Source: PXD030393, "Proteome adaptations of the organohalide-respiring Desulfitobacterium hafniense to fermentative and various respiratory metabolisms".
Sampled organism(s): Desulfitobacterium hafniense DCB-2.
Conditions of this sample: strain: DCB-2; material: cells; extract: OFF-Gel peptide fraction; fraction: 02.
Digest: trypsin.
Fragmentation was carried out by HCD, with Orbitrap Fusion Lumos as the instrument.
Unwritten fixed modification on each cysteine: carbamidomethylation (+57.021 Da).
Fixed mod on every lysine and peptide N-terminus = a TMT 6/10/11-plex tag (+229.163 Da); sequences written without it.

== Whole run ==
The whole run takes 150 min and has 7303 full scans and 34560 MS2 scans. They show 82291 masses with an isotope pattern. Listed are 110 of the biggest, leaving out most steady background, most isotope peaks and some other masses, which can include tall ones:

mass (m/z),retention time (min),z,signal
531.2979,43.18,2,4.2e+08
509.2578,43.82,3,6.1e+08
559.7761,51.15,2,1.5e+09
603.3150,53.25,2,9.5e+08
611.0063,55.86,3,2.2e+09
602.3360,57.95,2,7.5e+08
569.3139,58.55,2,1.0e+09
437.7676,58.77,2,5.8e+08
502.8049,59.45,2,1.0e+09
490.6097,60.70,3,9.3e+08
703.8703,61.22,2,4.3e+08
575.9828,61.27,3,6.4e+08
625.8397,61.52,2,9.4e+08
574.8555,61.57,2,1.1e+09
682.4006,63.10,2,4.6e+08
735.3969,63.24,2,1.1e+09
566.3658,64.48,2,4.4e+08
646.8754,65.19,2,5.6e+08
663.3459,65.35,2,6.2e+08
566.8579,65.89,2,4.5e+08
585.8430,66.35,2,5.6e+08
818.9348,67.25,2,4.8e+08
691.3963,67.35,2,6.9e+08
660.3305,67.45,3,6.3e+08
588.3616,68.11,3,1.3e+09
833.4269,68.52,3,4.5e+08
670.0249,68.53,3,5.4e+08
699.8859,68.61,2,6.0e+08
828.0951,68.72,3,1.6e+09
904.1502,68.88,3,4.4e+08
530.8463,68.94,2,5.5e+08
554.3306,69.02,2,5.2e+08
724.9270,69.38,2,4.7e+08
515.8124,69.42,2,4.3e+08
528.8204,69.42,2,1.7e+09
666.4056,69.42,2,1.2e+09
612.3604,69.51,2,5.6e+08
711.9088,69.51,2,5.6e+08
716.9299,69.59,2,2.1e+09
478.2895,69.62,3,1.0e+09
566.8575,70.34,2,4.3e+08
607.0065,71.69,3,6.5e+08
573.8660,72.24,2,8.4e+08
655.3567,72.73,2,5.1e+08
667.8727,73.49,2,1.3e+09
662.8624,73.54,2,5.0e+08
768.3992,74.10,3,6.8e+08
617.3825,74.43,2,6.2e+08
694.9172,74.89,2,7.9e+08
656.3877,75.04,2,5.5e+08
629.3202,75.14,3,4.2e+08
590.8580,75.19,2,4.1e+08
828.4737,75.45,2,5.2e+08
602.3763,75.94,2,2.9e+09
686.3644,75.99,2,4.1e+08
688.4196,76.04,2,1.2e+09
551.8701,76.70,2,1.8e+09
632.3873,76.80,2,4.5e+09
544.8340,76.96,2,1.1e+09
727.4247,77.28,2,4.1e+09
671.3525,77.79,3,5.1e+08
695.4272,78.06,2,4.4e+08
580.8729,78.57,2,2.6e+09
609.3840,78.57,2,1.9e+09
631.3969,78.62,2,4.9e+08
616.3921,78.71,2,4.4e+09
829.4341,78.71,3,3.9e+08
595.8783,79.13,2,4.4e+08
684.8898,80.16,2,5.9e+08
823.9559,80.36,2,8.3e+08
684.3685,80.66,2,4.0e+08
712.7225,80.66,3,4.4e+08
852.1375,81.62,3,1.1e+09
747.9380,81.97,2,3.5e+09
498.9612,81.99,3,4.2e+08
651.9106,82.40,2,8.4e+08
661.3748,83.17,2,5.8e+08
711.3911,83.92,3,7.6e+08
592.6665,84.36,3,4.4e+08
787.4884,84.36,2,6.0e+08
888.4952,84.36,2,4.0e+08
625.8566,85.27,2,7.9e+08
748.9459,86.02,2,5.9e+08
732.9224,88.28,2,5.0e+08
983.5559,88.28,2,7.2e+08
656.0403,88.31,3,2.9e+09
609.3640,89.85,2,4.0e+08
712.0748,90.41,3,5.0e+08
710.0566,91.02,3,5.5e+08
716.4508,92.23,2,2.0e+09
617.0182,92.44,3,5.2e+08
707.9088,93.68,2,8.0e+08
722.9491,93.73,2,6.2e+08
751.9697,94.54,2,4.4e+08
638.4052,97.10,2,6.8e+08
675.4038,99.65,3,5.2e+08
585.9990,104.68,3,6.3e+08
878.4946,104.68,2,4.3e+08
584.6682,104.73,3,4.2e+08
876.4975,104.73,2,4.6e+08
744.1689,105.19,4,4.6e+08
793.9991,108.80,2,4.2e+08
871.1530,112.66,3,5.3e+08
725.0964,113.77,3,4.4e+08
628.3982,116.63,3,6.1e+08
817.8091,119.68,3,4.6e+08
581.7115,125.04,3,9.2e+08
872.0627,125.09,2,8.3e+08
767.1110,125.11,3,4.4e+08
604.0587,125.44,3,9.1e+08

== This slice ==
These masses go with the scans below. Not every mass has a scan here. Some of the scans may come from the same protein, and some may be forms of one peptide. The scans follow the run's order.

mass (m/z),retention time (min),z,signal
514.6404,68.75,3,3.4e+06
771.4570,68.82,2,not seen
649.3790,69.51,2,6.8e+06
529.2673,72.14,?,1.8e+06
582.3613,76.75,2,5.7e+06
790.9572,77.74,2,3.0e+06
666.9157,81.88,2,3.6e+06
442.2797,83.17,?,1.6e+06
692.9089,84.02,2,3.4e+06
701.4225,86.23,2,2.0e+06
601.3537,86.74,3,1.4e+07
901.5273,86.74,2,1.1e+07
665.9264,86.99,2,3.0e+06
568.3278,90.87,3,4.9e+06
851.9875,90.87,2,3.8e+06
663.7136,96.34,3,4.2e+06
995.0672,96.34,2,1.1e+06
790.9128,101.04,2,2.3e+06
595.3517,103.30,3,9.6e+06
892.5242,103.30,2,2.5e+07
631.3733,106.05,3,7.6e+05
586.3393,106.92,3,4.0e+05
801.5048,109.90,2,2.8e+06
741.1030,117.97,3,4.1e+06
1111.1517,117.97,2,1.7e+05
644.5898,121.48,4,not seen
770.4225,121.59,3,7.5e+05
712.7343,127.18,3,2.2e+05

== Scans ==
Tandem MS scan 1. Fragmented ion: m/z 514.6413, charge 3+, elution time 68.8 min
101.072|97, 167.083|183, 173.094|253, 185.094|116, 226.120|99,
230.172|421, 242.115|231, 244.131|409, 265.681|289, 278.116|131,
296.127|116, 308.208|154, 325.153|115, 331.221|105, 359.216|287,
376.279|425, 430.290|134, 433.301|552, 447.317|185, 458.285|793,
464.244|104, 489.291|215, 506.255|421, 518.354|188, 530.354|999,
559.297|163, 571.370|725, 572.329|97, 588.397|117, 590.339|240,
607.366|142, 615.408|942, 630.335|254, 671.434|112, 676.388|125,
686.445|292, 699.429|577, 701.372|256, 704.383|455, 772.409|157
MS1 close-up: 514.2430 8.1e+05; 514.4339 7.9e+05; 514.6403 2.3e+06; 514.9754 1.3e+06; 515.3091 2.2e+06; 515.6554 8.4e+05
Assignment: EVIQPSEPGK
Match probability: 99%
Other contenders: none
Fragment matches:
101.072|97 (immonium Q), 167.083|183 (PS-H2O internal), 173.094|253 (?), 185.094|116 (PS internal), 226.120|99 (QP internal),
230.172|421 (whole tag), 242.115|231 (?), 244.131|409 (?), 265.681|289 (y3++), 278.116|131 (?),
296.127|116 (?), 308.208|154 (?), 325.153|115 (?), 331.221|105 (a1), 359.216|287 (b1),
376.279|425 (y1), 430.290|134 (a2), 433.301|552 (y2), 447.317|185 (?), 458.285|793 (b2),
464.244|104 (?), 489.291|215 (?), 506.255|421 (?), 518.354|188 (?), 530.354|999 (y3),
559.297|163 (?), 571.370|725 (b3), 572.329|97 (?), 588.397|117 (?), 590.339|240 (?),
607.366|142 (?), 615.408|942 (?), 630.335|254 (?), 671.434|112 (a4), 676.388|125 (?),
686.445|292 (?), 699.429|577 (b4), 701.372|256 (?), 704.383|455 (?), 772.409|157 (?)

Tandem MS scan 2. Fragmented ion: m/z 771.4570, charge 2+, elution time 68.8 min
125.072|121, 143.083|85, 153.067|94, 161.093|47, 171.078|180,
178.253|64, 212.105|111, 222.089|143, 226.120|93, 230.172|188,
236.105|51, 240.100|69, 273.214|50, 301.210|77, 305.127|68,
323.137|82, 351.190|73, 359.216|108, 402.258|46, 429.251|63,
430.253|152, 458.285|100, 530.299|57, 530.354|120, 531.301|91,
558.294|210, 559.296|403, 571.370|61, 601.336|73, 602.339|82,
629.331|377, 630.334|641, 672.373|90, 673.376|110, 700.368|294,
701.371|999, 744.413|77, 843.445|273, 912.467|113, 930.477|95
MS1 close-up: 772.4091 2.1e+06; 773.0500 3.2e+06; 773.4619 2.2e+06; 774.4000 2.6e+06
The same neutral mass as scan 1, at another charge and at about the same time. The peaks in common include that scan's b1, b2, b3 and y3.
Assignment: EVIQPSEPGK
Match probability: 90%
Other contenders: none
Fragment matches:
125.072|121 (?), 143.083|85 (?), 153.067|94 (?), 161.093|47 (?), 171.078|180 (?),
178.253|64 (?), 212.105|111 (?), 222.089|143 (?), 226.120|93 (?), 230.172|188 (whole tag),
236.105|51 (?), 240.100|69 (?), 273.214|50 (?), 301.210|77 (?), 305.127|68 (?),
323.137|82 (?), 351.190|73 (?), 359.216|108 (b1), 402.258|46 (?), 429.251|63 (?),
430.253|152 (?), 458.285|100 (b2), 530.299|57 (?), 530.354|120 (y3), 531.301|91 (?),
558.294|210 (?), 559.296|403 (?), 571.370|61 (b3), 601.336|73 (?), 602.339|82 (?),
629.331|377 (?), 630.334|641 (?), 672.373|90 (?), 673.376|110 (?), 700.368|294 (?),
701.371|999 (?), 744.413|77 (?), 843.445|273 (?), 912.467|113 (?), 930.477|95 (?)

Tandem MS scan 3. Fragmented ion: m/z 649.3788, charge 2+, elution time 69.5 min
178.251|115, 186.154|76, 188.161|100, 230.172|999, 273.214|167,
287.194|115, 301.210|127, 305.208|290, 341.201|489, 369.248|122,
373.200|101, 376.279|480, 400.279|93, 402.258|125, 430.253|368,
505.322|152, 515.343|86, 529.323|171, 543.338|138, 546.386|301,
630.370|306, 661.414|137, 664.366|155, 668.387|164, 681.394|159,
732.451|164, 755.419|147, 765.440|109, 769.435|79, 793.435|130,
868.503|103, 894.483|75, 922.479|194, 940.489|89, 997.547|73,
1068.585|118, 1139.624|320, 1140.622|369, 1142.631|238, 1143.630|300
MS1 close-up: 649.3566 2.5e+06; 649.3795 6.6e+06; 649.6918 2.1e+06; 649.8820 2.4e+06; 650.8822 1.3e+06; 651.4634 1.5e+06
Assignment: AELSYEK
Match probability: 90%
Other contenders: none
Fragment matches:
178.251|115 (?), 186.154|76 (?), 188.161|100 (?), 230.172|999 (whole tag), 273.214|167 (a1),
287.194|115 (?), 301.210|127 (b1), 305.208|290 (?), 341.201|489 (?), 369.248|122 (?),
373.200|101 (?), 376.279|480 (y1), 400.279|93 (?), 402.258|125 (a2), 430.253|368 (b2),
505.322|152 (y2), 515.343|86 (a3), 529.323|171 (?), 543.338|138 (b3), 546.386|301 (?),
630.370|306 (b4), 661.414|137 (?), 664.366|155 (?), 668.387|164 (y3), 681.394|159 (?),
732.451|164 (?), 755.419|147 (y4), 765.440|109 (a5), 769.435|79 (?), 793.435|130 (b5),
868.503|103 (y5), 894.483|75 (a6), 922.479|194 (b6), 940.489|89 (?), 997.547|73 (y6),
1068.585|118 (?), 1139.624|320 (?), 1140.622|369 (?), 1142.631|238 (?), 1143.630|300 (?)

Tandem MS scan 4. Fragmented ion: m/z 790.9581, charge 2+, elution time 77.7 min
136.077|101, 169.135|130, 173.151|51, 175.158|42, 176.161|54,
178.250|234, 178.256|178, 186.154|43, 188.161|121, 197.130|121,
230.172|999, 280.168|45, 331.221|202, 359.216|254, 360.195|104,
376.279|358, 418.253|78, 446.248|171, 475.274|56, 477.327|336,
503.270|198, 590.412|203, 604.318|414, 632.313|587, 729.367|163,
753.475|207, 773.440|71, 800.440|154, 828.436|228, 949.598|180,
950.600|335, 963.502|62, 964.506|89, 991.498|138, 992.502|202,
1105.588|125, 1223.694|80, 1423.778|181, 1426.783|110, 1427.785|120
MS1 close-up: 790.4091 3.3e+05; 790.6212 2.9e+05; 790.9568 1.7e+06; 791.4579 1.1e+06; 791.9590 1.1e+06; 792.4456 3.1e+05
Assignment: ESGEPVYLTK
Match probability: 99%
Other contenders: none
Fragment matches:
136.077|101 (immonium Y), 169.135|130 (PV-CO internal), 173.151|51 (?), 175.158|42 (?), 176.161|54 (?),
178.250|234 (?), 178.256|178 (?), 186.154|43 (?), 188.161|121 (?), 197.130|121 (PV internal),
230.172|999 (whole tag), 280.168|45 (?), 331.221|202 (a1), 359.216|254 (b1), 360.195|104 (PVY internal),
376.279|358 (y1), 418.253|78 (a2), 446.248|171 (b2), 475.274|56 (a3), 477.327|336 (y2),
503.270|198 (b3), 590.412|203 (y3), 604.318|414 (a4), 632.313|587 (b4), 729.367|163 (b5),
753.475|207 (y4), 773.440|71 (?), 800.440|154 (a6), 828.436|228 (b6), 949.598|180 (y6),
950.600|335 (?), 963.502|62 (a7), 964.506|89 (?), 991.498|138 (b7), 992.502|202 (?),
1105.588|125 (?), 1223.694|80 (?), 1423.778|181 (?), 1426.783|110 (?), 1427.785|120 (?)

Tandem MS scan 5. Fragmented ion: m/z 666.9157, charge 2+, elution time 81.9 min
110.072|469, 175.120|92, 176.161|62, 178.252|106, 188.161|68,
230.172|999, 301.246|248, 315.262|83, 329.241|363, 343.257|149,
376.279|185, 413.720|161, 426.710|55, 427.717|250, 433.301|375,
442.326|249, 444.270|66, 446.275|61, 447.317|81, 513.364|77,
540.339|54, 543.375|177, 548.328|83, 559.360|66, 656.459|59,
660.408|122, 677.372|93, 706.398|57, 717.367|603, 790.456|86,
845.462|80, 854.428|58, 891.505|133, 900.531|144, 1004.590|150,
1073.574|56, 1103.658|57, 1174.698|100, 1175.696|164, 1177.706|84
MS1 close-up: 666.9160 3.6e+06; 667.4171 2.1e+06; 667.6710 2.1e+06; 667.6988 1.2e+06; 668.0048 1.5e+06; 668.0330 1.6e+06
Assignment: VITIEDGK
Match probability: 99%
Other contenders: none
Fragment matches:
110.072|469 (?), 175.120|92 (?), 176.161|62 (?), 178.252|106 (?), 188.161|68 (?),
230.172|999 (whole tag), 301.246|248 (a1), 315.262|83 (?), 329.241|363 (b1), 343.257|149 (?),
376.279|185 (y1), 413.720|161 (?), 426.710|55 (?), 427.717|250 (?), 433.301|375 (y2),
442.326|249 (b2), 444.270|66 (?), 446.275|61 (?), 447.317|81 (?), 513.364|77 (?),
540.339|54 (?), 543.375|177 (b3), 548.328|83 (y3), 559.360|66 (?), 656.459|59 (b4),
660.408|122 (?), 677.372|93 (y4), 706.398|57 (?), 717.367|603 (?), 790.456|86 (y5),
845.462|80 (?), 854.428|58 (?), 891.505|133 (y6), 900.531|144 (b6), 1004.590|150 (y7),
1073.574|56 (?), 1103.658|57 (?), 1174.698|100 (?), 1175.696|164 (?), 1177.706|84 (?)

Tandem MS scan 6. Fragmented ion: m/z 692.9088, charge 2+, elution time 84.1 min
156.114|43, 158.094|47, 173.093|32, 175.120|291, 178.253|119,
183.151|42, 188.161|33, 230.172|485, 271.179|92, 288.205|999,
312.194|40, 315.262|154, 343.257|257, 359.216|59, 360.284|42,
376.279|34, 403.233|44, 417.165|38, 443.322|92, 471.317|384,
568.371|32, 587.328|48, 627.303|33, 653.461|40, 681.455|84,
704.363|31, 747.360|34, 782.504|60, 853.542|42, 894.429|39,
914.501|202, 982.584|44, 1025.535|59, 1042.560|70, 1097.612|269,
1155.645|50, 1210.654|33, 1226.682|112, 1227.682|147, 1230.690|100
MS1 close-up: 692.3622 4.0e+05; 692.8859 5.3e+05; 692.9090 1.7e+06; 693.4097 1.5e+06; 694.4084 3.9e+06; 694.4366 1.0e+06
Assignment: LQPLTAEDIR
Match probability: 99%
Other contenders: none
Fragment matches:
156.114|43 (?), 158.094|47 (y1-NH3), 173.093|32 (TA internal), 175.120|291 (y1), 178.253|119 (?),
183.151|42 (?), 188.161|33 (?), 230.172|485 (whole tag), 271.179|92 (y2-NH3), 288.205|999 (y2),
312.194|40 (PLT internal), 315.262|154 (a1), 343.257|257 (b1), 359.216|59 (?), 360.284|42 (?),
376.279|34 (?), 403.233|44 (y3), 417.165|38 (TAED internal), 443.322|92 (a2), 471.317|384 (b2),
568.371|32 (b3), 587.328|48 (?), 627.303|33 (PLTAED internal), 653.461|40 (a4), 681.455|84 (b4),
704.363|31 (y6), 747.360|34 (?), 782.504|60 (b5), 853.542|42 (b6), 894.429|39 (?),
914.501|202 (y8), 982.584|44 (b7), 1025.535|59 (y9-NH3), 1042.560|70 (y9), 1097.612|269 (b8),
1155.645|50 (?), 1210.654|33 (?), 1226.682|112 (?), 1227.682|147 (?), 1230.690|100 (?)

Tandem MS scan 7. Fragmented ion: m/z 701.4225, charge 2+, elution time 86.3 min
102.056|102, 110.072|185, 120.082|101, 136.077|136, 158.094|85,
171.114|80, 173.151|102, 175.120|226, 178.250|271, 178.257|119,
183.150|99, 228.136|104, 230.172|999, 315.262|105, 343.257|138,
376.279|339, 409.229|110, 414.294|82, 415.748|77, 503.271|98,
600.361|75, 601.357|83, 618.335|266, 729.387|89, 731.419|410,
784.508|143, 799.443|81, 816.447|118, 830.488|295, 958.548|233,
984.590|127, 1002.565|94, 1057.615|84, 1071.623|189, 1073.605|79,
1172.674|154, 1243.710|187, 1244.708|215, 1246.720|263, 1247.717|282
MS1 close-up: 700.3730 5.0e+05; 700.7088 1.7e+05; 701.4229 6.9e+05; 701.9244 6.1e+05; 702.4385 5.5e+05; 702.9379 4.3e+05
Assignment: TSAELVQVIGR
Match probability: 99%
Other contenders: none
Fragment matches:
102.056|102 (immonium E), 110.072|185 (?), 120.082|101 (?), 136.077|136 (?), 158.094|85 (y1-NH3),
171.114|80 (?), 173.151|102 (?), 175.120|226 (y1), 178.250|271 (?), 178.257|119 (?),
183.150|99 (?), 228.136|104 (?), 230.172|999 (whole tag), 315.262|105 (?), 343.257|138 (?),
376.279|339 (?), 409.229|110 (?), 414.294|82 (?), 415.748|77 (?), 503.271|98 (?),
600.361|75 (?), 601.357|83 (?), 618.335|266 (b4), 729.387|89 (?), 731.419|410 (b5),
784.508|143 (y7), 799.443|81 (?), 816.447|118 (?), 830.488|295 (b6), 958.548|233 (b7),
984.590|127 (y9), 1002.565|94 (?), 1057.615|84 (b8), 1071.623|189 (y10), 1073.605|79 (?),
1172.674|154 (?), 1243.710|187 (?), 1244.708|215 (?), 1246.720|263 (?), 1247.717|282 (?)

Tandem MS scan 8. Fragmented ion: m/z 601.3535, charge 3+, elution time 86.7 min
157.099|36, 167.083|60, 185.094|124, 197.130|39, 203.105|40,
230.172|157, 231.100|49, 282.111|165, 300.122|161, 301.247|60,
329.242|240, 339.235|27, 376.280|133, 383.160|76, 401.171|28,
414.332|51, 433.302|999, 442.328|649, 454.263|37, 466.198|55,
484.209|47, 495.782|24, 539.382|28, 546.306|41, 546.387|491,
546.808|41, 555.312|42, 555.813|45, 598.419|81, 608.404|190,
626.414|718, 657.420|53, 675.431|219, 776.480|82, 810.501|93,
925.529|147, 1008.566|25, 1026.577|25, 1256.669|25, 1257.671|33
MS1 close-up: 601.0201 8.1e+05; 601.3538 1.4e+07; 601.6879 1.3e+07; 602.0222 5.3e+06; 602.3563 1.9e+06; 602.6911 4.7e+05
Assignment: VIPSPSDTTEIGK
Match probability: 99%
Other contenders: none
Fragment matches:
157.099|36 (PS-CO internal), 167.083|60 (PS-H2O internal), 185.094|124 (PS internal), 197.130|39 (?), 203.105|40 (TT internal),
230.172|157 (whole tag), 231.100|49 (TE internal), 282.111|165 (PSD-H2O internal), 300.122|161 (PSD internal), 301.247|60 (a1),
329.242|240 (b1), 339.235|27 (?), 376.280|133 (y1), 383.160|76 (?), 401.171|28 (PSDT internal),
414.332|51 (a2), 433.302|999 (y2), 442.328|649 (b2), 454.263|37 (?), 466.198|55 (?),
484.209|47 (PSPSD internal), 495.782|24 (?), 539.382|28 (b3), 546.306|41 (?), 546.387|491 (y3),
546.808|41 (?), 555.312|42 (?), 555.813|45 (?), 598.419|81 (a4), 608.404|190 (b4-H2O),
626.414|718 (b4), 657.420|53 (y4-H2O), 675.431|219 (y4), 776.480|82 (y5), 810.501|93 (b6),
925.529|147 (b7), 1008.566|25 (b8-H2O), 1026.577|25 (b8), 1256.669|25 (b10), 1257.671|33 (b10 isotope)

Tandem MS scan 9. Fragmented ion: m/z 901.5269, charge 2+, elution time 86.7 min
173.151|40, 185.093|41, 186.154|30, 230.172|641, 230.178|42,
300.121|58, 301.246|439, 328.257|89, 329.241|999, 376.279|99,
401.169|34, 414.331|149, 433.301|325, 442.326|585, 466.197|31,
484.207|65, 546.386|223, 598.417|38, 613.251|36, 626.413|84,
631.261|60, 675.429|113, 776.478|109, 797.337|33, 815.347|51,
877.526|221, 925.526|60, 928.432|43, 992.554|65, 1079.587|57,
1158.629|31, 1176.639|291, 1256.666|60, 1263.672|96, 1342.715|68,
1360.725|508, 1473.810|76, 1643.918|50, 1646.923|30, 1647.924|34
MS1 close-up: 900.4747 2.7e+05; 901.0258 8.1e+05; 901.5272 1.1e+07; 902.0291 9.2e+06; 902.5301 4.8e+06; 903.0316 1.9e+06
The same neutral mass as scan 8, at another charge and at about the same time. The peaks in common include scan 8's b4, b7, b10, y1, y2, y3, y4 and y5.
Assignment: VIPSPSDTTEIGK
Match probability: 99%
Other contenders: none
Fragment matches:
173.151|40 (?), 185.093|41 (PS internal), 186.154|30 (?), 230.172|641 (whole tag), 230.178|42 (?),
300.121|58 (PSD internal), 301.246|439 (a1), 328.257|89 (?), 329.241|999 (b1), 376.279|99 (y1),
401.169|34 (PSDT internal), 414.331|149 (a2), 433.301|325 (y2), 442.326|585 (b2), 466.197|31 (?),
484.207|65 (PSPSD internal), 546.386|223 (y3), 598.417|38 (a4), 613.251|36 (?), 626.413|84 (b4),
631.261|60 (PSDTTE internal), 675.429|113 (y4), 776.478|109 (y5), 797.337|33 (?), 815.347|51 (?),
877.526|221 (y6), 925.526|60 (b7), 928.432|43 (?), 992.554|65 (y7), 1079.587|57 (y8),
1158.629|31 (y9-H2O), 1176.639|291 (y9), 1256.666|60 (b10), 1263.672|96 (y10), 1342.715|68 (y11-H2O),
1360.725|508 (y11), 1473.810|76 (y12), 1643.918|50 (?), 1646.923|30 (?), 1647.924|34 (?)

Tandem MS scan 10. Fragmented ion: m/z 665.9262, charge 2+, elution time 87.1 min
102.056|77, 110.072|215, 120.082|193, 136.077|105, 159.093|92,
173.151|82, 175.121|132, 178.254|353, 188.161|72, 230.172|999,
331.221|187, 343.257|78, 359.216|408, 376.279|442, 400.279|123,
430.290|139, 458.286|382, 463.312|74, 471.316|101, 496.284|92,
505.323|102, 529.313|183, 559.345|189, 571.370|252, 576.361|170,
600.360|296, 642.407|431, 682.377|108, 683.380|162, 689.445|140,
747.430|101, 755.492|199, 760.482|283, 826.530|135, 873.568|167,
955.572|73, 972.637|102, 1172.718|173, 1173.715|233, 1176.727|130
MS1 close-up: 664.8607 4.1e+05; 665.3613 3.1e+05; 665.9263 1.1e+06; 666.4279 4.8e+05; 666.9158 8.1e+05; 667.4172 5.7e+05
Assignment: EVIALAEK
Match probability: 99%
Other contenders: none
Fragment matches:
102.056|77 (immonium E), 110.072|215 (?), 120.082|193 (?), 136.077|105 (?), 159.093|92 (?),
173.151|82 (?), 175.121|132 (?), 178.254|353 (?), 188.161|72 (?), 230.172|999 (whole tag),
331.221|187 (a1), 343.257|78 (?), 359.216|408 (b1), 376.279|442 (y1), 400.279|123 (?),
430.290|139 (a2), 458.286|382 (b2), 463.312|74 (?), 471.316|101 (?), 496.284|92 (?),
505.323|102 (y2), 529.313|183 (?), 559.345|189 (?), 571.370|252 (b3), 576.361|170 (y3),
600.360|296 (?), 642.407|431 (b4), 682.377|108 (?), 683.380|162 (?), 689.445|140 (y4),
747.430|101 (?), 755.492|199 (b5), 760.482|283 (y5), 826.530|135 (b6), 873.568|167 (y6),
955.572|73 (b7), 972.637|102 (y7), 1172.718|173 (?), 1173.715|233 (?), 1176.727|130 (?)

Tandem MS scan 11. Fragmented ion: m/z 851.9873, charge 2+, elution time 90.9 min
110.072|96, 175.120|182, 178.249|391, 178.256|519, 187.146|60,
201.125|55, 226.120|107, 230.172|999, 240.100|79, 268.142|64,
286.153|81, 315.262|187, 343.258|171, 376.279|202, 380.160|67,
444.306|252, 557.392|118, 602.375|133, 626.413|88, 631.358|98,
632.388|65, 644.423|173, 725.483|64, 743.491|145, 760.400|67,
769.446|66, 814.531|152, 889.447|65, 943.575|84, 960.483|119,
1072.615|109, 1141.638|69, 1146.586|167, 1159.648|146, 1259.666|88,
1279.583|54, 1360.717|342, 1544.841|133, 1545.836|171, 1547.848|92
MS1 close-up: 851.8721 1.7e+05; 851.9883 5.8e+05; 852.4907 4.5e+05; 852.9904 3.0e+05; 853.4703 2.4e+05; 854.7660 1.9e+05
Assignment: ITLSVAEESIQQR
Match probability: 99%
Other contenders: none
Fragment matches:
110.072|96 (?), 175.120|182 (y1), 178.249|391 (?), 178.256|519 (?), 187.146|60 (?),
201.125|55 (LS internal), 226.120|107 (?), 230.172|999 (whole tag), 240.100|79 (?), 268.142|64 (?),
286.153|81 (y2-NH3), 315.262|187 (a1), 343.258|171 (b1), 376.279|202 (?), 380.160|67 (?),
444.306|252 (b2), 557.392|118 (b3), 602.375|133 (?), 626.413|88 (b4-H2O), 631.358|98 (y5),
632.388|65 (?), 644.423|173 (b4), 725.483|64 (b5-H2O), 743.491|145 (b5), 760.400|67 (y6),
769.446|66 (?), 814.531|152 (b6), 889.447|65 (y7), 943.575|84 (b7), 960.483|119 (y8),
1072.615|109 (b8), 1141.638|69 (b9-H2O), 1146.586|167 (y10), 1159.648|146 (b9), 1259.666|88 (y11),
1279.583|54 (?), 1360.717|342 (y12), 1544.841|133 (?), 1545.836|171 (?), 1547.848|92 (?)

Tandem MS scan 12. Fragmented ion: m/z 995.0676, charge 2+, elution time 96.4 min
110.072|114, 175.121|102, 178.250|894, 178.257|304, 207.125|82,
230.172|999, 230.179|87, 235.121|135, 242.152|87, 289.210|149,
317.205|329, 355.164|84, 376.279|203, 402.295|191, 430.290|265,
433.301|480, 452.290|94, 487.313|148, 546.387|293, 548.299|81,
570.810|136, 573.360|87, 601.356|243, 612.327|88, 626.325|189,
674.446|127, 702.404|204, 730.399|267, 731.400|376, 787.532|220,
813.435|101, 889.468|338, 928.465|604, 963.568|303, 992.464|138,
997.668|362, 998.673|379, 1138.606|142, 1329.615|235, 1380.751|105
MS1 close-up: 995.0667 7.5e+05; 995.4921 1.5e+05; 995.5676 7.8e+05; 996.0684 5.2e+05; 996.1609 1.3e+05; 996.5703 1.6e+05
Assignment: SLGNEM[Oxidation]DPILQIGK
Match probability: 99%
Other contenders: none
Fragment matches:
110.072|114 (?), 175.121|102 (?), 178.250|894 (?), 178.257|304 (?), 207.125|82 (?),
230.172|999 (whole tag), 230.179|87 (?), 235.121|135 (?), 242.152|87 (?), 289.210|149 (a1),
317.205|329 (b1), 355.164|84 (?), 376.279|203 (y1), 402.295|191 (a2), 430.290|265 (b2),
433.301|480 (y2), 452.290|94 (PILQ internal), 487.313|148 (b3), 546.387|293 (y3), 548.299|81 (?),
570.810|136 (?), 573.360|87 (a4), 601.356|243 (b4), 612.327|88 (?), 626.325|189 (?),
674.446|127 (y4), 702.404|204 (a5), 730.399|267 (b5), 731.400|376 (?), 787.532|220 (y5),
813.435|101 (b6-CH4SO), 889.468|338 (?), 928.465|604 (b7-CH4SO), 963.568|303 (?), 992.464|138 (b7),
997.668|362 (y7), 998.673|379 (y7 isotope), 1138.606|142 (b9-CH4SO), 1329.615|235 (?), 1380.751|105 (?)

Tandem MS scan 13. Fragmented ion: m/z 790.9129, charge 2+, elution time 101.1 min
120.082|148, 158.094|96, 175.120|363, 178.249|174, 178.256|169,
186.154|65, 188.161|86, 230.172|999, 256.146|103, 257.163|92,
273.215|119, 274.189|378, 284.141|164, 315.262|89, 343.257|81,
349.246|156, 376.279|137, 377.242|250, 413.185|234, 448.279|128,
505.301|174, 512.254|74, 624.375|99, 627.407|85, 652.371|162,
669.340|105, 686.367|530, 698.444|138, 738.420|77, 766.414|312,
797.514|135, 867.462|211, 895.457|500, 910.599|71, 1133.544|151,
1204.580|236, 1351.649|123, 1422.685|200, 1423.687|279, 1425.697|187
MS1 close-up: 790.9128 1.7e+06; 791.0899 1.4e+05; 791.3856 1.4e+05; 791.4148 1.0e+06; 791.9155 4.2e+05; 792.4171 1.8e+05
Assignment: FAGFNEPWEVR
Match probability: 99%
Other contenders: none
Fragment matches:
120.082|148 (immonium F), 158.094|96 (y1-NH3), 175.120|363 (y1), 178.249|174 (?), 178.256|169 (?),
186.154|65 (?), 188.161|86 (?), 230.172|999 (whole tag), 256.146|103 (PW-CO internal), 257.163|92 (y2-NH3),
273.215|119 (?), 274.189|378 (y2), 284.141|164 (PW internal), 315.262|89 (?), 343.257|81 (?),
349.246|156 (a1), 376.279|137 (?), 377.242|250 (b1), 413.185|234 (EPW internal), 448.279|128 (b2),
505.301|174 (b3), 512.254|74 (PWEV internal), 624.375|99 (a4), 627.407|85 (?), 652.371|162 (b4),
669.340|105 (y5-NH3), 686.367|530 (y5), 698.444|138 (?), 738.420|77 (a5), 766.414|312 (b5),
797.514|135 (?), 867.462|211 (a6), 895.457|500 (b6), 910.599|71 (?), 1133.544|151 (y9),
1204.580|236 (y10), 1351.649|123 (?), 1422.685|200 (?), 1423.687|279 (?), 1425.697|187 (?)

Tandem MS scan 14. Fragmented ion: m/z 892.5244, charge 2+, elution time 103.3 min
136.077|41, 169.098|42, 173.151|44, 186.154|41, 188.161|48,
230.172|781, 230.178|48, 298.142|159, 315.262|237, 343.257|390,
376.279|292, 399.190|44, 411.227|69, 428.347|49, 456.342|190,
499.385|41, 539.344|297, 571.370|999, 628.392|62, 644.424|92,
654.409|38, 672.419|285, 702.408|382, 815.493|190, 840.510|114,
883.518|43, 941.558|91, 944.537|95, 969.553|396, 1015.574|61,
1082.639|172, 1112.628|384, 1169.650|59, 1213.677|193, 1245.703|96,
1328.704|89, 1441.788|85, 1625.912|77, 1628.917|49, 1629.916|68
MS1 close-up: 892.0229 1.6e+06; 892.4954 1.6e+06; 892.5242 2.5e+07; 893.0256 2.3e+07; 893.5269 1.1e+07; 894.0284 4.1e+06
Assignment: LLDTPAEIYYK
Match probability: 99%
Other contenders: none
Fragment matches:
136.077|41 (immonium Y), 169.098|42 (PA internal), 173.151|44 (?), 186.154|41 (?), 188.161|48 (?),
230.172|781 (whole tag), 230.178|48 (?), 298.142|159 (PAE internal), 315.262|237 (a1), 343.257|390 (b1),
376.279|292 (y1), 399.190|44 (TPAE internal), 411.227|69 (PAEI internal), 428.347|49 (a2), 456.342|190 (b2),
499.385|41 (?), 539.344|297 (y2), 571.370|999 (b3), 628.392|62 (?), 644.424|92 (a4),
654.409|38 (b4-H2O), 672.419|285 (b4), 702.408|382 (y3), 815.493|190 (y4), 840.510|114 (b6),
883.518|43 (p-H2O++), 941.558|91 (a7), 944.537|95 (y5), 969.553|396 (b7), 1015.574|61 (y6),
1082.639|172 (b8), 1112.628|384 (y7), 1169.650|59 (?), 1213.677|193 (y8), 1245.703|96 (b9),
1328.704|89 (y9), 1441.788|85 (y10), 1625.912|77 (?), 1628.917|49 (?), 1629.916|68 (?)

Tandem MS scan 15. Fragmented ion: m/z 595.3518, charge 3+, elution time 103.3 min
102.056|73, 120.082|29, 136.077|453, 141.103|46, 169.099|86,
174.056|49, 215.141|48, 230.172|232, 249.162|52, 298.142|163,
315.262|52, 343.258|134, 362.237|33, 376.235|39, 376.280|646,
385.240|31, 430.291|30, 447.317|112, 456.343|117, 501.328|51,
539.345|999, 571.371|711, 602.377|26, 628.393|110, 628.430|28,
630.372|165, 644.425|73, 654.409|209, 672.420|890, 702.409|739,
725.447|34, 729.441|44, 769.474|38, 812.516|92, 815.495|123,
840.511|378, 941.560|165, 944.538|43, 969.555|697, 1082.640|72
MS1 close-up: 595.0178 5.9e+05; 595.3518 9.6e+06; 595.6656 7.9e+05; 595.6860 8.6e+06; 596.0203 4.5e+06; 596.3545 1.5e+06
Same neutral mass as scan 14, in a different charge state and at about the same time. The peaks in common include that scan's b6, b7, b8, y1, y2, y3, y4 and y5.
Assignment: LLDTPAEIYYK
Match probability: 99%
Other contenders: none
Fragment matches:
102.056|73 (immonium E), 120.082|29 (?), 136.077|453 (immonium Y), 141.103|46 (PA-CO internal), 169.099|86 (PA internal),
174.056|49 (?), 215.141|48 (?), 230.172|232 (whole tag), 249.162|52 (?), 298.142|163 (PAE internal),
315.262|52 (a1), 343.258|134 (b1), 362.237|33 (?), 376.235|39 (?), 376.280|646 (y1),
385.240|31 (?), 430.291|30 (?), 447.317|112 (?), 456.343|117 (b2), 501.328|51 (?),
539.345|999 (y2), 571.371|711 (b3), 602.377|26 (?), 628.393|110 (?), 628.430|28 (?),
630.372|165 (?), 644.425|73 (a4), 654.409|209 (b4-H2O), 672.420|890 (b4), 702.409|739 (y3),
725.447|34 (?), 729.441|44 (?), 769.474|38 (b5), 812.516|92 (a6), 815.495|123 (y4),
840.511|378 (b6), 941.560|165 (a7), 944.538|43 (y5), 969.555|697 (b7), 1082.640|72 (b8)

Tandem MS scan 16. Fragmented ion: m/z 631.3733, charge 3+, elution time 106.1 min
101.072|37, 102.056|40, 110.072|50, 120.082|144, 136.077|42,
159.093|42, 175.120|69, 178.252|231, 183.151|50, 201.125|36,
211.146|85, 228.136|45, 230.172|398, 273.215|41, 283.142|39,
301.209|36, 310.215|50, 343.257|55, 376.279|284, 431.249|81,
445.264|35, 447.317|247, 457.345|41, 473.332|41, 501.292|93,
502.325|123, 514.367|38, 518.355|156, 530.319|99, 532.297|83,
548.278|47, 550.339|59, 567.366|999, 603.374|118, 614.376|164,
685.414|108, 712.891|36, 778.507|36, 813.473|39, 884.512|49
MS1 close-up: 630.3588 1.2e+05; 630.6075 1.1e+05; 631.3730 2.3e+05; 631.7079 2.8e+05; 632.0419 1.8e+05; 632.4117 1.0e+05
Assignment: AAEIAQATEFIAAK
Match probability: 99%
Other contenders: none
Fragment matches:
101.072|37 (immonium Q), 102.056|40 (immonium E), 110.072|50 (?), 120.082|144 (immonium F), 136.077|42 (?),
159.093|42 (?), 175.120|69 (?), 178.252|231 (?), 183.151|50 (?), 201.125|36 (?),
211.146|85 (?), 228.136|45 (?), 230.172|398 (whole tag), 273.215|41 (a1), 283.142|39 (?),
301.209|36 (b1), 310.215|50 (?), 343.257|55 (?), 376.279|284 (y1), 431.249|81 (?),
445.264|35 (?), 447.317|247 (y2), 457.345|41 (?), 473.332|41 (?), 501.292|93 (b3),
502.325|123 (?), 514.367|38 (?), 518.355|156 (y3), 530.319|99 (?), 532.297|83 (?),
548.278|47 (?), 550.339|59 (?), 567.366|999 (?), 603.374|118 (?), 614.376|164 (b4),
685.414|108 (b5), 712.891|36 (?), 778.507|36 (y5), 813.473|39 (b6), 884.512|49 (b7)

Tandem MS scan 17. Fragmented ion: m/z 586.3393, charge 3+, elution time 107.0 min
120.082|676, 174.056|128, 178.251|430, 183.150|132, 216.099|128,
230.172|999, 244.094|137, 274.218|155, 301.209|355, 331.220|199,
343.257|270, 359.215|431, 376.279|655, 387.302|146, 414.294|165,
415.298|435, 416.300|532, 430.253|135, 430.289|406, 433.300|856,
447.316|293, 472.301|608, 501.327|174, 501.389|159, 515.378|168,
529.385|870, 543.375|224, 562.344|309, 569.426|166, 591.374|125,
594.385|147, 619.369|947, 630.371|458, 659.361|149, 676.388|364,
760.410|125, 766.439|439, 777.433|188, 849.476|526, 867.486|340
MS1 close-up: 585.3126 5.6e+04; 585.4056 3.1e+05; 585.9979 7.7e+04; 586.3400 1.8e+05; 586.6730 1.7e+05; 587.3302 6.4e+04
Assignment: EIFFTLTNEGK
Match probability: 99%
Other contenders: none
Fragment matches:
120.082|676 (immonium F), 174.056|128 (?), 178.251|430 (?), 183.150|132 (?), 216.099|128 (TN internal),
230.172|999 (whole tag), 244.094|137 (NE internal), 274.218|155 (?), 301.209|355 (?), 331.220|199 (a1),
343.257|270 (?), 359.215|431 (b1), 376.279|655 (y1), 387.302|146 (?), 414.294|165 (?),
415.298|435 (?), 416.300|532 (?), 430.253|135 (?), 430.289|406 (?), 433.300|856 (y2),
447.316|293 (?), 472.301|608 (b2), 501.327|174 (?), 501.389|159 (?), 515.378|168 (?),
529.385|870 (?), 543.375|224 (?), 562.344|309 (y3), 569.426|166 (?), 591.374|125 (a3),
594.385|147 (?), 619.369|947 (b3), 630.371|458 (?), 659.361|149 (y4-NH3), 676.388|364 (y4),
760.410|125 (y5-NH3), 766.439|439 (b4), 777.433|188 (y5), 849.476|526 (b5-H2O), 867.486|340 (b5)

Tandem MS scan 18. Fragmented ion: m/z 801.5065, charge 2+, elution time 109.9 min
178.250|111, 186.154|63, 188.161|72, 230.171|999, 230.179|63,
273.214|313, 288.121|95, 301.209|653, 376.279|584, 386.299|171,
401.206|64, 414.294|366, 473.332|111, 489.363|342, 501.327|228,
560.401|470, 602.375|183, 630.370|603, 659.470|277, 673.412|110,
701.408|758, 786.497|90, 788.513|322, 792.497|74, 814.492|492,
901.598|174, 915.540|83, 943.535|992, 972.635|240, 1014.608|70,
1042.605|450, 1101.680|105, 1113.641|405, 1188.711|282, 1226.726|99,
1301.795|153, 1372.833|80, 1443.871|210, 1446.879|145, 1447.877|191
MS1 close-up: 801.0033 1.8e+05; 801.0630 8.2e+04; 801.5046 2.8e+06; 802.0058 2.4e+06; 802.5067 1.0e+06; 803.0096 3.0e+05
Assignment: AISEAIEVALK
Match probability: 99%
Other contenders: none
Fragment matches:
178.250|111 (?), 186.154|63 (?), 188.161|72 (?), 230.171|999 (whole tag), 230.179|63 (?),
273.214|313 (a1), 288.121|95 (SEA internal), 301.209|653 (b1), 376.279|584 (y1), 386.299|171 (a2),
401.206|64 (ISEA internal), 414.294|366 (b2), 473.332|111 (a3), 489.363|342 (y2), 501.327|228 (b3),
560.401|470 (y3), 602.375|183 (a4), 630.370|603 (b4), 659.470|277 (y4), 673.412|110 (a5),
701.408|758 (b5), 786.497|90 (a6), 788.513|322 (y5), 792.497|74 (p-H2O++), 814.492|492 (b6),
901.598|174 (y6), 915.540|83 (a7), 943.535|992 (b7), 972.635|240 (y7), 1014.608|70 (a8),
1042.605|450 (b8), 1101.680|105 (y8), 1113.641|405 (b9), 1188.711|282 (y9), 1226.726|99 (b10),
1301.795|153 (y10), 1372.833|80 (?), 1443.871|210 (?), 1446.879|145 (?), 1447.877|191 (?)

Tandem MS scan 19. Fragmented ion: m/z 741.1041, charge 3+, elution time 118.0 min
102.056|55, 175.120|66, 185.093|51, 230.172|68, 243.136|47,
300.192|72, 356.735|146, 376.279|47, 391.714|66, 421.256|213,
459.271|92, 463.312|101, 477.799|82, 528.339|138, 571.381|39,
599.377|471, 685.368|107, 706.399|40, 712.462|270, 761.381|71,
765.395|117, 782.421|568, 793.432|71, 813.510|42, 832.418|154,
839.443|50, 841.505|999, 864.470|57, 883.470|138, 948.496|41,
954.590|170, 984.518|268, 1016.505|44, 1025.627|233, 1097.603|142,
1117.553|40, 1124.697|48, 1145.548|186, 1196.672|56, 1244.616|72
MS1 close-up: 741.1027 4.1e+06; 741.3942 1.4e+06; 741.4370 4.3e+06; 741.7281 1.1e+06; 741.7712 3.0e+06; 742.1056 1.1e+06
Assignment: ALNALELAVLTTPPEQGVR
Match probability: 99%
Other contenders: none
Fragment matches:
102.056|55 (immonium E), 175.120|66 (y1), 185.093|51 (?), 230.172|68 (whole tag), 243.136|47 (LE internal),
300.192|72 (?), 356.735|146 (?), 376.279|47 (?), 391.714|66 (y7++), 421.256|213 (?),
459.271|92 (y4), 463.312|101 (?), 477.799|82 (?), 528.339|138 (b3), 571.381|39 (a4),
599.377|471 (b4), 685.368|107 (y6), 706.399|40 (?), 712.462|270 (b5), 761.381|71 (?),
765.395|117 (y7-NH3), 782.421|568 (y7), 793.432|71 (?), 813.510|42 (a6), 832.418|154 (?),
839.443|50 (?), 841.505|999 (b6), 864.470|57 (?), 883.470|138 (y8), 948.496|41 (?),
954.590|170 (b7), 984.518|268 (y9), 1016.505|44 (?), 1025.627|233 (b8), 1097.603|142 (y10),
1117.553|40 (?), 1124.697|48 (b9), 1145.548|186 (?), 1196.672|56 (y11), 1244.616|72 (?)

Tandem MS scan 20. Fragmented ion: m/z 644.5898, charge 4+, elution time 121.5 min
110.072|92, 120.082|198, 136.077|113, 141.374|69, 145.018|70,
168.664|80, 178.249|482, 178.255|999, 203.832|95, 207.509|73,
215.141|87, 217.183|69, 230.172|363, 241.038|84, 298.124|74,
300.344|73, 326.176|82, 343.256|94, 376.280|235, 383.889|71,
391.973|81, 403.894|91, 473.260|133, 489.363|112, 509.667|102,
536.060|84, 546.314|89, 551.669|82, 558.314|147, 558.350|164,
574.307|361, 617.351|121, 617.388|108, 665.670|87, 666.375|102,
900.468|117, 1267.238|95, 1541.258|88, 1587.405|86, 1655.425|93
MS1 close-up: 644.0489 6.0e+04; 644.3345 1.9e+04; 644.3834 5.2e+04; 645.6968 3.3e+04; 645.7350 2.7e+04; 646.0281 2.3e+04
Assignment: unknown

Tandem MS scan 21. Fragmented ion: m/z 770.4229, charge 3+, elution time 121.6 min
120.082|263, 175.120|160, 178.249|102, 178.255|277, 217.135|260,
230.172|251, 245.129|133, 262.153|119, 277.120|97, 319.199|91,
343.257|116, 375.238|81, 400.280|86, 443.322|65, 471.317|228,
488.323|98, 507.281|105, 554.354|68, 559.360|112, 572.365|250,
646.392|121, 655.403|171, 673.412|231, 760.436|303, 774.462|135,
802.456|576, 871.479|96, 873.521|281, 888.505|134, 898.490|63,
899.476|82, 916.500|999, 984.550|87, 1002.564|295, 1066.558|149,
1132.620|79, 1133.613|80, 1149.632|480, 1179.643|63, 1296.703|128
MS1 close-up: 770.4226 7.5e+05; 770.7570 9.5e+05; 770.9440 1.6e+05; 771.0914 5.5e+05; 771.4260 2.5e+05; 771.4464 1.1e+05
Assignment: IGATTENPFFELNSALLSR
Match probability: 99%
Other contenders: none
Fragment matches:
120.082|263 (immonium F), 175.120|160 (y1), 178.249|102 (?), 178.255|277 (?), 217.135|260 (?),
230.172|251 (whole tag), 245.129|133 (y2-NH3), 262.153|119 (y2), 277.120|97 (FE internal), 319.199|91 (?),
343.257|116 (b1), 375.238|81 (y3), 400.280|86 (b2), 443.322|65 (a3), 471.317|228 (b3),
488.323|98 (y4), 507.281|105 (?), 554.354|68 (b4-H2O), 559.360|112 (y5), 572.365|250 (b4),
646.392|121 (y6), 655.403|171 (b5-H2O), 673.412|231 (b5), 760.436|303 (y7), 774.462|135 (a6),
802.456|576 (b6), 871.479|96 (?), 873.521|281 (y8), 888.505|134 (a7), 898.490|63 (b7-H2O),
899.476|82 (b7-NH3), 916.500|999 (b7), 984.550|87 (y9-H2O), 1002.564|295 (y9), 1066.558|149 (?),
1132.620|79 (?), 1133.613|80 (?), 1149.632|480 (y10), 1179.643|63 (?), 1296.703|128 (y11)

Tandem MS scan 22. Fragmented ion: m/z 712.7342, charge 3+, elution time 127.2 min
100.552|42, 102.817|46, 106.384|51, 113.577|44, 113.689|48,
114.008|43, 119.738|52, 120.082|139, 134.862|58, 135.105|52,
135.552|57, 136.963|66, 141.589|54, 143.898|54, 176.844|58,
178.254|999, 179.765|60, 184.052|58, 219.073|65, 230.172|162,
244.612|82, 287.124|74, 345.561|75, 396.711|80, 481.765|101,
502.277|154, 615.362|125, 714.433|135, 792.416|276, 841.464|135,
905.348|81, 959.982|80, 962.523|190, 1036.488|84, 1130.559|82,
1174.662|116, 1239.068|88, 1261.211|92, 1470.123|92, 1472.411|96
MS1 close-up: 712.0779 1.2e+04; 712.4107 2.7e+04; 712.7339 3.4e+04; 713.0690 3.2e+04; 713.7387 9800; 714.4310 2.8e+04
Assignment: TAFENVAFALEVIGVGNR
Match probability: 90%
Other contenders: none
Fragment matches:
100.552|42 (?), 102.817|46 (?), 106.384|51 (?), 113.577|44 (?), 113.689|48 (?),
114.008|43 (?), 119.738|52 (?), 120.082|139 (immonium F), 134.862|58 (?), 135.105|52 (?),
135.552|57 (?), 136.963|66 (?), 141.589|54 (?), 143.898|54 (?), 176.844|58 (?),
178.254|999 (?), 179.765|60 (?), 184.052|58 (?), 219.073|65 (?), 230.172|162 (whole tag),
244.612|82 (?), 287.124|74 (?), 345.561|75 (?), 396.711|80 (?), 481.765|101 (?),
502.277|154 (y5), 615.362|125 (y6), 714.433|135 (y7), 792.416|276 (b5), 841.464|135 (?),
905.348|81 (?), 959.982|80 (?), 962.523|190 (b7), 1036.488|84 (?), 1130.559|82 (?),
1174.662|116 (y11), 1239.068|88 (?), 1261.211|92 (?), 1470.123|92 (?), 1472.411|96 (?)

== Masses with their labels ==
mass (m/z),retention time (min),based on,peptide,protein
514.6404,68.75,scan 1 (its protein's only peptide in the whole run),EVIQPSEPGK,Penicillin-binding protein 2 (B8FVF1) (rests on one peptide)
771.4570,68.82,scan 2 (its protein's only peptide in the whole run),EVIQPSEPGK,Penicillin-binding protein 2 (B8FVF1) (rests on one peptide)
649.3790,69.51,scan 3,AELSYEK,Restriction modification system DNA specificity domain protein (B8FSH6)
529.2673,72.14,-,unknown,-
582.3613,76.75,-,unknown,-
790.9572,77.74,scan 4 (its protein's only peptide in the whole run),ESGEPVYLTK,Antitoxin (B8FTC7) (rests on one peptide)
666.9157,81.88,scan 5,VITIEDGK,ftsE
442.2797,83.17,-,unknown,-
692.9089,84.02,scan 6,LQPLTAEDIR,Replication-associated recombination protein A (B8FQR3)
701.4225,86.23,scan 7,TSAELVQVIGR,CRM domain-containing protein (B8FUR8)
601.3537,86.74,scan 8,VIPSPSDTTEIGK,tryptophan synthase (B8FX38)
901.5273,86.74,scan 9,VIPSPSDTTEIGK,tryptophan synthase (B8FX38)
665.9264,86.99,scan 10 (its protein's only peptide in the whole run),EVIALAEK,2-dehydropantoate 2-reductase (B8G1D5) (rests on one peptide)
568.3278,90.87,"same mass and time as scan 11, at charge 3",ITLSVAEESIQQR,Replication-associated recombination protein A (B8FQR3)
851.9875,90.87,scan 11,ITLSVAEESIQQR,Replication-associated recombination protein A (B8FQR3)
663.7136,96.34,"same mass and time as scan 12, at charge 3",SLGNEM[Oxidation]DPILQIGK,CRM domain-containing protein (B8FUR8)
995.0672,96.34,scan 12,SLGNEM[Oxidation]DPILQIGK,CRM domain-containing protein (B8FUR8)
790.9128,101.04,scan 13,FAGFNEPWEVR,Restriction modification system DNA specificity domain protein (B8FSH6)
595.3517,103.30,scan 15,LLDTPAEIYYK,tryptophan synthase (B8FX38)
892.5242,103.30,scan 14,LLDTPAEIYYK,tryptophan synthase (B8FX38)
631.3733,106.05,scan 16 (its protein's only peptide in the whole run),AAEIAQATEFIAAK,ABC transporter related (B8FRD6) (rests on one peptide)
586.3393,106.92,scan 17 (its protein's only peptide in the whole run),EIFFTLTNEGK,"Transcriptional regulator, MarR family (B8FU26) (rests on one peptide)"
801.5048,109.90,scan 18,AISEAIEVALK,tryptophan synthase (B8FX38)
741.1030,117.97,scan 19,ALNALELAVLTTPPEQGVR,Replication-associated recombination protein A (B8FQR3)
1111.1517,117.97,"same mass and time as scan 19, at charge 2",ALNALELAVLTTPPEQGVR,Replication-associated recombination protein A (B8FQR3)
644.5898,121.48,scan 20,unknown,-
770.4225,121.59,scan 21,IGATTENPFFELNSALLSR,Replication-associated recombination protein A (B8FQR3)
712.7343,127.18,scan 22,TAFENVAFALEVIGVGNR,ftsE

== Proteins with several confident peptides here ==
- Scans 3 and 13: 2 peptides of Restriction modification system DNA specificity domain protein (Dhaf_3951, B8FSH6). These scans cover residues 199-209 and 227-233 of its 406 residues.
- Scans 5 and 22: 2 peptides of Cell division ATP-binding protein FtsE (ftsE, B8FYY5). These scans cover residues 95-112 and 207-214 of its 228 residues.
- Scans 6, 11, 19 and 21: 4 peptides of Replication-associated recombination protein A (Dhaf_3583, B8FQR3). These scans cover residues 139-157, 163-172, 212-230 and 232-244 of its 437 residues.
- Scans 7 and 12: 2 peptides of CRM domain-containing protein (Dhaf_4333, B8FUR8). These scans cover residues 12-25 and 69-79 of its 97 residues.
- Scans 8, 9, 14, 15 and 18: 3 peptides of tryptophan synthase (Dhaf_0861, B8FX38). These scans cover residues 94-104, 184-196 and 212-222 of its 455 residues.